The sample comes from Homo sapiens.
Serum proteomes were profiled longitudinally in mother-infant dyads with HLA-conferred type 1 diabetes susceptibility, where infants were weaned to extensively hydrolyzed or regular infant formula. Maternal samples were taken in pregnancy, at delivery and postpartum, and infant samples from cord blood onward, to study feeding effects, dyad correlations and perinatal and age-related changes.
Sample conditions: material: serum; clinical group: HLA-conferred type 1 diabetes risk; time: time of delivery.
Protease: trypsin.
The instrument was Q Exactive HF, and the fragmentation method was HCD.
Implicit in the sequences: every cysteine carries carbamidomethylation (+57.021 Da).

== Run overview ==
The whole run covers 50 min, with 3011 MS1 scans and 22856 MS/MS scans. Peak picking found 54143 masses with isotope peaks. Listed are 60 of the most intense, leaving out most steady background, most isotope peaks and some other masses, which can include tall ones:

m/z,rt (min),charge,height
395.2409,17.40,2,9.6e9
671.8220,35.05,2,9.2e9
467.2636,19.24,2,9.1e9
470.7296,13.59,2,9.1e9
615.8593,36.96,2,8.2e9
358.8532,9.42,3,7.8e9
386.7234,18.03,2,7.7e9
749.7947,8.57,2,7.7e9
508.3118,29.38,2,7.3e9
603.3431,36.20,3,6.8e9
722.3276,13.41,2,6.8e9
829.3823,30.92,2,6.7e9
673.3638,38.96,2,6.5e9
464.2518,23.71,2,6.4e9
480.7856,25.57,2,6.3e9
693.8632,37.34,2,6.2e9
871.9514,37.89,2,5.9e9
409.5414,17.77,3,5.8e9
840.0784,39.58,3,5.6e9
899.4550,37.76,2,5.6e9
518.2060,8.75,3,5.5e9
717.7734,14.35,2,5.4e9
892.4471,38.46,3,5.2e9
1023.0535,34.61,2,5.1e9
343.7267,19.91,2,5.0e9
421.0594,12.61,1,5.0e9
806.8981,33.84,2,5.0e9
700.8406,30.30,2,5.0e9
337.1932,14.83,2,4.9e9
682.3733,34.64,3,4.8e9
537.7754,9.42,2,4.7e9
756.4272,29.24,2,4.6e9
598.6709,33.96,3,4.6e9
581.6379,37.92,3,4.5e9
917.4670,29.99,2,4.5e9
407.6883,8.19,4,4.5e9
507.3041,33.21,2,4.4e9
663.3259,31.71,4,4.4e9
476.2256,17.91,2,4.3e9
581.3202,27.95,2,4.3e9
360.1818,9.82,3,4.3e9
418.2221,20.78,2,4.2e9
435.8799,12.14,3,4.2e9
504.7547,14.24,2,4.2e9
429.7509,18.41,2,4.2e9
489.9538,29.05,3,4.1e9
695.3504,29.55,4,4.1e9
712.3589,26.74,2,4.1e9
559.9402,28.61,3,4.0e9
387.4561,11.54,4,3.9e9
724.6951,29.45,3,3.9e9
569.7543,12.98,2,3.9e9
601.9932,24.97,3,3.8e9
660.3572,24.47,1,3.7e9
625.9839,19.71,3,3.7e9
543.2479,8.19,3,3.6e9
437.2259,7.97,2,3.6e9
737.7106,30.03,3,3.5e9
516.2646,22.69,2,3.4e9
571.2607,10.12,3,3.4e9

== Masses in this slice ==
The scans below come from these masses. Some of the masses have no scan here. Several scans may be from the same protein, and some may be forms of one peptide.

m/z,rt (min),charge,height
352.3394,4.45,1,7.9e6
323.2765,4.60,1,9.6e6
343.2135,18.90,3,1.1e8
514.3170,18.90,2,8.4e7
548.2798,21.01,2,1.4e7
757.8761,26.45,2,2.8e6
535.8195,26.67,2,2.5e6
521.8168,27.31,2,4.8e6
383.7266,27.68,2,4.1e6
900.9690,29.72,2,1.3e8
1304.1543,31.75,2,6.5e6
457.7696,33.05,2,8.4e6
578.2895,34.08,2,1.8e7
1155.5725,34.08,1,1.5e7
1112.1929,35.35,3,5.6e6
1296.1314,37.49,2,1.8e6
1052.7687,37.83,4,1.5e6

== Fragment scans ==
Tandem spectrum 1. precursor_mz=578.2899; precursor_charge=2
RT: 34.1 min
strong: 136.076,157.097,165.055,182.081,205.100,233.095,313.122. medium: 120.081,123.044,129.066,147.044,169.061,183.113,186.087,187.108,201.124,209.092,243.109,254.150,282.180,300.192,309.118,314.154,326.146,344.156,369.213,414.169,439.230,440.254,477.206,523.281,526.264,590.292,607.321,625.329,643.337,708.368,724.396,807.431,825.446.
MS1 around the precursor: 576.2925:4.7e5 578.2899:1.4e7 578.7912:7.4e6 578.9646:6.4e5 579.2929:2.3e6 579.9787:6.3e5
Best hit: GQGTLSVVTMY
Reliability: very high, 99%
Identified fragments: 182.08 (y1), 205.10 (int(TM-CO)), 136.08 (Imm-Y), 313.12 (y2), 233.10 (int(TM)), 186.09 (b2), 169.06 (b2-NH3), 625.33 (b7-H2O), 183.11 (int(LS-H2O)), 282.18 (int(LSV-H2O)), 187.11 (int(SV)), 825.45 (b9-H2O), 201.12 (int(LS)), 326.15 (b4-H2O), 526.26 (b6-H2O), 439.23 (b5-H2O), 344.16 (b4), 300.19 (int(LSV)), 243.11 (b3), 643.34 (b7), 414.17 (y3), 724.40 (b8-H2O)

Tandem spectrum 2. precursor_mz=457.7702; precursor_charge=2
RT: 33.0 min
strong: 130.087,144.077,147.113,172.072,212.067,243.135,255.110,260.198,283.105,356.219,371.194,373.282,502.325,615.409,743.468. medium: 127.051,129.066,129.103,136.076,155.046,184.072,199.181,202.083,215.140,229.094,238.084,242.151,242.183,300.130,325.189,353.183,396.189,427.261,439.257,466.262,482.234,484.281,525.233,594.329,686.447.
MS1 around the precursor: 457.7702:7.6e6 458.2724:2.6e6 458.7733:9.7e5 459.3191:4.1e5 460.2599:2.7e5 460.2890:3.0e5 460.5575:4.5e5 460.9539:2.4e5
Best hit: [Carbamyl]-QGALELIK
Reliability: low, 50%
Other candidates: something else [low, 50%]
Identified fragments: 212.07 (b2-NH3), 615.41 (y5), 743.47 (y7), 147.11 (y1), 283.11 (b3-NH3), 243.14 (int(LE)), 172.07 (b1), 502.33 (y4), 260.20 (y2), 144.08 (a1), 356.22 (int(LEL)), 130.09 (y1-NH3), 373.28 (y3), 371.19 (int(GALE)), 129.10 (y1-H2O), 396.19 (b4-NH3), 229.09 (b2), 129.07 (int(GA)), 242.15 (int(GAL)), 525.23 (b5-NH3), 215.14 (int(LE-CO)), 686.45 (y6), 300.13 (b3)

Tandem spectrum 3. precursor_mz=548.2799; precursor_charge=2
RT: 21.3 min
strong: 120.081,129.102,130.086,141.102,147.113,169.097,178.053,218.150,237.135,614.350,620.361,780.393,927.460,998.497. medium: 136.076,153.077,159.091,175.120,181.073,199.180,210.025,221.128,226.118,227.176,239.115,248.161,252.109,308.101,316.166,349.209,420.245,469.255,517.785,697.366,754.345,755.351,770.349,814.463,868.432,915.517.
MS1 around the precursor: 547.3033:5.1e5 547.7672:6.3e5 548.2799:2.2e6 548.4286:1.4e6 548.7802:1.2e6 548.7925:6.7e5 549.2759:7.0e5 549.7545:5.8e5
Best hit: PAFCSLATTK
Reliability: very high, 99%
Identified fragments: 169.10 (b2), 141.10 (a2), 927.46 (y8), 129.10 (y1-H2O), 998.50 (y9), 147.11 (y1), 780.39 (y7), 130.09 (y1-NH3), 120.08 (Imm-F), 620.36 (y6), 420.25 (y4), 349.21 (y3), 248.16 (y2), 316.17 (b3)

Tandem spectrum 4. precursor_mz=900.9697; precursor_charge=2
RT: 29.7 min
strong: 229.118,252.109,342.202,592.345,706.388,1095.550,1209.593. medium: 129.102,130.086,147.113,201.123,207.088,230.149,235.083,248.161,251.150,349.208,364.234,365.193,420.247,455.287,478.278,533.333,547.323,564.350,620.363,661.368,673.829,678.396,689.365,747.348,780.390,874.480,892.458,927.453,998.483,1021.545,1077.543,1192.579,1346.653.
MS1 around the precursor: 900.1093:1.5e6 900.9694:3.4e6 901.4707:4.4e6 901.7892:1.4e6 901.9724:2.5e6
Compared with scan 3, the neutral mass is about 705.38 Da heavier. The peaks in common include scan 3's y1, y2, y3, y4, y6, y7 and y8. Shifted by that mass: scan 3's b2 to 874.48 (b8 here), b3 to 1021.55 (b9 here).
Best hit: VELLHNPAFCSLATTK
Reliability: very high, 99%
Identified fragments: 1095.55 (y10), 229.12 (b2), 342.20 (b3), 706.39 (b6), 252.11 (int(HN)), 1209.59 (y11), 592.35 (b5), 564.35 (a5), 1346.65 (y12), 349.21 (y3), 248.16 (y2), 673.83 (y12^2), 420.25 (y4), 251.15 (int(LH)), 147.11 (y1), 927.45 (y8), 129.10 (y1-H2O), 780.39 (y7), 201.12 (a2), 365.19 (int(LHN)), 620.36 (y6), 1077.54 (y10-H2O), 874.48 (b8), 130.09 (y1-NH3), 678.40 (a6), 364.23 (int(LLH)), 892.46 (prec-NH3^2), 455.29 (b4), 1021.55 (b9), 230.15 (y2-H2O), 533.33 (y5), 478.28 (int(LLHN)), 689.37 (b6-NH3)

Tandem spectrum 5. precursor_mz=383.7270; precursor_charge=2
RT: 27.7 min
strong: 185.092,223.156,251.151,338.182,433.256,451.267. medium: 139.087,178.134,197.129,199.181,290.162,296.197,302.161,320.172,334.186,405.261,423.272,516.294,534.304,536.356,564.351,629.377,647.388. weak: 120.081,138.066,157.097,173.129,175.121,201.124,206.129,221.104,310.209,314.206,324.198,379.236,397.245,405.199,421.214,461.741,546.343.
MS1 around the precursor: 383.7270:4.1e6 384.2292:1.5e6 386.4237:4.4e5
Best hit: HLIVTPS
Reliability: high, 90%
Identified fragments: 251.15 (b2), 223.16 (a2), 185.09 (y2-H2O), 564.35 (b5), 516.29 (y5), 536.36 (a5), 629.38 (y6), 296.20 (int(IVT-H2O)), 314.21 (int(IVT)), 546.34 (b5-H2O)

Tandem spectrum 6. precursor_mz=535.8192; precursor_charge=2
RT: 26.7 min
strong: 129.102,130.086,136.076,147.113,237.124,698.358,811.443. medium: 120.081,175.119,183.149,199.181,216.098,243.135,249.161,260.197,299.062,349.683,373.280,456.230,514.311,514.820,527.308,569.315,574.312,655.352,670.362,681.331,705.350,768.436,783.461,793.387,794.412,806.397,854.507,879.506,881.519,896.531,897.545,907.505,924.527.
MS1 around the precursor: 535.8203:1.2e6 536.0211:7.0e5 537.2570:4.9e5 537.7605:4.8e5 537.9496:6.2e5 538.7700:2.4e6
Best hit: [Carbamyl]-RQGALELIK
Reliability: moderate, 80%
Other candidates: something else [very low, 20%]
Identified fragments: 698.36 (b6), 811.44 (b7), 147.11 (y1), 130.09 (y1-NH3), 129.10 (y1-H2O), 260.20 (y2), 527.31 (prec-NH3^2), 924.53 (b8), 794.41 (b7-NH3), 569.32 (b5), 896.53 (a8), 681.33 (b6-NH3), 456.23 (b4), 907.51 (b8-NH3), 373.28 (y3), 670.36 (a6), 349.68 (b6^2), 243.14 (int(LE))

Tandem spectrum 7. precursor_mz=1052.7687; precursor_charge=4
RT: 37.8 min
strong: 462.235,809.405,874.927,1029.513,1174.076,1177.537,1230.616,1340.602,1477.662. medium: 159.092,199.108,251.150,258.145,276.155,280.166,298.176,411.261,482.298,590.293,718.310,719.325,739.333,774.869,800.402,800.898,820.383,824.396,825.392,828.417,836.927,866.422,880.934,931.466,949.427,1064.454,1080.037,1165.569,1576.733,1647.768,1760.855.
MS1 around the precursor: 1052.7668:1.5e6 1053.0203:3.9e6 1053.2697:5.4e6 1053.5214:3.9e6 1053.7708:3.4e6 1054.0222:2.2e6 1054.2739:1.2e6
Best hit: LKHLIVTPSGCGEQN[Ammonia-loss]MIGMTPTVIAVHYLDETEQWEK
Reliability: low, 50%
Other candidates: LKHLIVTPSGCGEQ[Ammonia-loss]NMIGMTPTVIAVHYLDETEQWEK [very low, 20%]; something else [very low, 30%]
The peaks do not settle the modification site.
Identified fragments, assuming the first: 1174.08 (y20^2), 1029.51 (y17^2), 1477.66 (y11), 809.41 (b15^2), 1340.60 (y10), 1230.62 (y21^2), 874.93 (b16^2), 1177.54 (y9), 462.24 (y3), 949.43 (y7), 1647.77 (y13), 1064.45 (y8), 1080.04 (y18^2), 1576.73 (y12), 739.33 (y11^2), 1760.86 (y14), 159.09 (Imm-W), 931.47 (b17^2), 590.29 (y4), 199.11 (int(TP)), 276.16 (y2), 866.42 (b16-NH3^2), 298.18 (int(VTP)), 820.38 (y6), 251.15 (int(HL)), 800.90 (b15-NH3^2), 482.30 (int(PTVIA)), 280.17 (int(VTP-H2O)), 880.93 (y14^2), 258.15 (y2-H2O), 800.40 (b15-H2O^2), 411.26 (int(IVTP))

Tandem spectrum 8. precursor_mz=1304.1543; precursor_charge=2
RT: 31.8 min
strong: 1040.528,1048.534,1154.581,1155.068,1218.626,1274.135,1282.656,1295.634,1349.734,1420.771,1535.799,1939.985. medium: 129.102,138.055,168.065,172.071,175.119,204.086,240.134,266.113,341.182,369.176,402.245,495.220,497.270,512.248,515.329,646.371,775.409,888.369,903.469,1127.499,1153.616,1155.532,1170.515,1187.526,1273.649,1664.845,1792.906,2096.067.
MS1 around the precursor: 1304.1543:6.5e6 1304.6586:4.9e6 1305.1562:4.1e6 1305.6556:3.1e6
Best hit: [Carbamyl]-QKPDGVFQEDAPVIHQEMIGGLR
Reliability: moderate, 70%
Other candidates: QK[Carbamyl]PDGVFQEDAPVIHQEMIGGLR [very low, 10%]; something else [very low, 20%]
The peaks do not settle the modification site.
Identified fragments, assuming the first: 1420.77 (y13), 1349.73 (y12), 1154.58 (y21^2), 1040.53 (y9), 1295.63 (prec-NH3^2), 1218.63 (y22^2), 1939.99 (y17), 1535.80 (y14), 1048.53 (y19^2), 1153.62 (y10), 402.25 (y4), 903.47 (y8), 1664.85 (y15), 646.37 (y6), 775.41 (y7), 175.12 (y1), 2096.07 (y19), 512.25 (b4), 341.18 (int(KPD)), 1792.91 (y16), 1187.53 (b10), 495.22 (b4-NH3), 369.18 (int(PDGV)), 1170.52 (b10-NH3), 515.33 (y5), 172.07 (b1)

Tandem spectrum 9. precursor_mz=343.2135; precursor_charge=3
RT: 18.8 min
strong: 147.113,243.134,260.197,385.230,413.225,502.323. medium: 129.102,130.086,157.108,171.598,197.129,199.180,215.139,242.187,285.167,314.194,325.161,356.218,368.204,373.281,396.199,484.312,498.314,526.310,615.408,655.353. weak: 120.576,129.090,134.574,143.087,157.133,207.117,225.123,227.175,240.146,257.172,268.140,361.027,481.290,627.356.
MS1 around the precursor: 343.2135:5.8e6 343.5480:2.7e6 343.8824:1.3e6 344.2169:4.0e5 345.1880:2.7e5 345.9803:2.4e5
Best hit: RQGALELIK
Reliability: very high, 99%
Identified fragments: 413.23 (b4), 385.23 (a4), 147.11 (y1), 243.13 (int(LE)), 260.20 (y2), 502.32 (y4), 130.09 (y1-NH3), 215.14 (int(LE-CO)), 373.28 (y3), 498.31 (a5), 526.31 (b5), 129.10 (y1-H2O), 484.31 (y4-H2O), 285.17 (b2), 199.18 (int(LI-CO)), 615.41 (y5), 356.22 (int(LEL)), 314.19 (a3), 396.20 (b4-NH3), 655.35 (b6), 171.60 (b3^2), 325.16 (b3-NH3), 242.19 (y2-H2O), 134.57 (b2-NH3^2), 268.14 (b2-NH3), 227.18 (int(LI)), 225.12 (int(LE-H2O)), 627.36 (a6), 207.12 (b4^2), 257.17 (a2), 143.09 (b2^2)

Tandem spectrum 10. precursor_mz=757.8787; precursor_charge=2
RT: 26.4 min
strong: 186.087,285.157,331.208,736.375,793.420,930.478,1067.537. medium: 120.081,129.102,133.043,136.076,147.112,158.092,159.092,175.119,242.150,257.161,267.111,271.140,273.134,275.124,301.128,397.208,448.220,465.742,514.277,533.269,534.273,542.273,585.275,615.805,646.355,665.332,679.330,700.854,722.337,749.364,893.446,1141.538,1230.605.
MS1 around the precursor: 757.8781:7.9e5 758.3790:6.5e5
Best hit: [Carbamyl]-AAVYHHFISDGVR
Reliability: high, 90%
Identified fragments: 930.48 (y8), 331.21 (y3), 793.42 (y7), 285.16 (b3), 186.09 (b2), 1067.54 (y9), 175.12 (y1), 1230.61 (y10), 120.08 (Imm-F), 534.27 (y9^2), 136.08 (Imm-Y), 646.36 (y6), 257.16 (a3), 465.74 (y8^2), 585.28 (b5), 533.27 (y5), 615.81 (y10^2), 301.13 (int(YH)), 749.36 (prec-NH3^2), 273.13 (int(YH-CO)), 448.22 (b4), 275.12 (int(HH)), 700.85 (y12^2), 722.34 (b6), 158.09 (a2), 665.33 (y11^2)

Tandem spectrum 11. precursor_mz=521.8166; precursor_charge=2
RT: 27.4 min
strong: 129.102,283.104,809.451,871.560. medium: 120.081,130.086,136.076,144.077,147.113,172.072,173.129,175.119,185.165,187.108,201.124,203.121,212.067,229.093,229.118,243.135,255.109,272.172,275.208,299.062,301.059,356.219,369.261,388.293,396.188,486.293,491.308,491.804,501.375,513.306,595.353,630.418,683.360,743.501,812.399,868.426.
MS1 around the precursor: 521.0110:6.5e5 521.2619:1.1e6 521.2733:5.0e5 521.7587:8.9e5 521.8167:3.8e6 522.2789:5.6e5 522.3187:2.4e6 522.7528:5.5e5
Best hit: [Carbamyl]-QGALELIKK
Reliability: high, 85%
Other candidates: something else [very low, 15%]
Identified fragments: 129.10 (y1-H2O), 871.56 (y8), 283.10 (b3-NH3), 275.21 (y2), 743.50 (y6), 172.07 (b1), 630.42 (y5), 147.11 (y1), 212.07 (b2-NH3), 144.08 (a1), 501.38 (y4), 229.09 (b2), 130.09 (y1-NH3), 513.31 (prec-NH3^2), 388.29 (y3), 356.22 (int(LEL)), 396.19 (b4-NH3)

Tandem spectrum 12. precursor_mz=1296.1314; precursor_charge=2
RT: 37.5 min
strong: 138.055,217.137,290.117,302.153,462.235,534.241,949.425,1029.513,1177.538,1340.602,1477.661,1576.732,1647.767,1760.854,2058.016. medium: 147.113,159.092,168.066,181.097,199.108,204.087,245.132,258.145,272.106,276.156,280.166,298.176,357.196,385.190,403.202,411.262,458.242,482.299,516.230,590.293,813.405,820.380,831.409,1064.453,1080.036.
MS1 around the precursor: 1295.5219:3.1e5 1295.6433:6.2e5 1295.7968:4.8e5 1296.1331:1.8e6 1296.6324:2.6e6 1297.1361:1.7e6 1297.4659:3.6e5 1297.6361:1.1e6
Best hit: MIGMTPTVIAVHYLDETEQWEK
Reliability: very high, 99%
Identified fragments: 1477.66 (y11), 302.15 (b3), 217.14 (a2), 2058.02 (y17), 1647.77 (y13), 1340.60 (y10), 1029.51 (y17^2), 1760.85 (y14), 462.24 (y3), 290.12 (int(GMT)), 1576.73 (y12), 949.43 (y7), 1177.54 (y9), 534.24 (b5), 245.13 (b2), 1064.45 (y8), 298.18 (int(PTV)), 590.29 (y4), 820.38 (y6), 813.41 (b8-H2O), 516.23 (b5-H2O), 280.17 (int(PTV-H2O)), 482.30 (int(PTVIA)), 403.20 (int(IGMT)), 276.16 (y2), 411.26 (int(PTVI)), 1080.04 (y18^2), 258.15 (y2-H2O), 159.09 (Imm-W), 831.41 (b8), 272.11 (int(GMT-H2O)), 147.11 (y1), 199.11 (int(TP)), 181.10 (int(TP-H2O))

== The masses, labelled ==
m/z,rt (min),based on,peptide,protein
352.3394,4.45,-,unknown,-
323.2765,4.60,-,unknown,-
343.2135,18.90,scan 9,RQGALELIK,C3
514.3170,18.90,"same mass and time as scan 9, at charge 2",RQGALELIK,C3
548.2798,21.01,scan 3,PAFCSLATTK,C3
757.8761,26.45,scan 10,[Carbamyl]-AAVYHHFISDGVR,C3
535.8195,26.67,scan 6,[Carbamyl]-RQGALELIK (uncertain),"C3, if the peptide is right"
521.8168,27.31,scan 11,[Carbamyl]-QGALELIKK,C3
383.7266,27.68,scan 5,HLIVTPS,C3
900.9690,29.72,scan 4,VELLHNPAFCSLATTK,C3
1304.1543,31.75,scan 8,[Carbamyl]-QKPDGVFQEDAPVIHQEMIGGLR (uncertain),"C3, if the peptide is right"
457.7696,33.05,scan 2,[Carbamyl]-QGALELIK (uncertain),"C3, if the peptide is right"
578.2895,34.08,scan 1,GQGTLSVVTMY,C3
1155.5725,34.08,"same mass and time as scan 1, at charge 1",GQGTLSVVTMY,C3
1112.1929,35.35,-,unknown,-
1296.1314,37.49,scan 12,MIGMTPTVIAVHYLDETEQWEK,C3
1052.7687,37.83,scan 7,LKHLIVTPSGCGEQN[Ammonia-loss]MIGMTPTVIAVHYLDETEQWEK (uncertain),"C3, if the peptide is right"

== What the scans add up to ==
- Scans 1, 3, 4, 5, 9, 10, 11 and 12: 8 peptides of Complement C3 (C3, P01024). These scans cover residues 864-879, 914-926, 1002-1008, 1015-1036, 1042-1051 and 1338-1348 of its 1663 residues. Scans 2, 6, 7 and 8 may belong here too.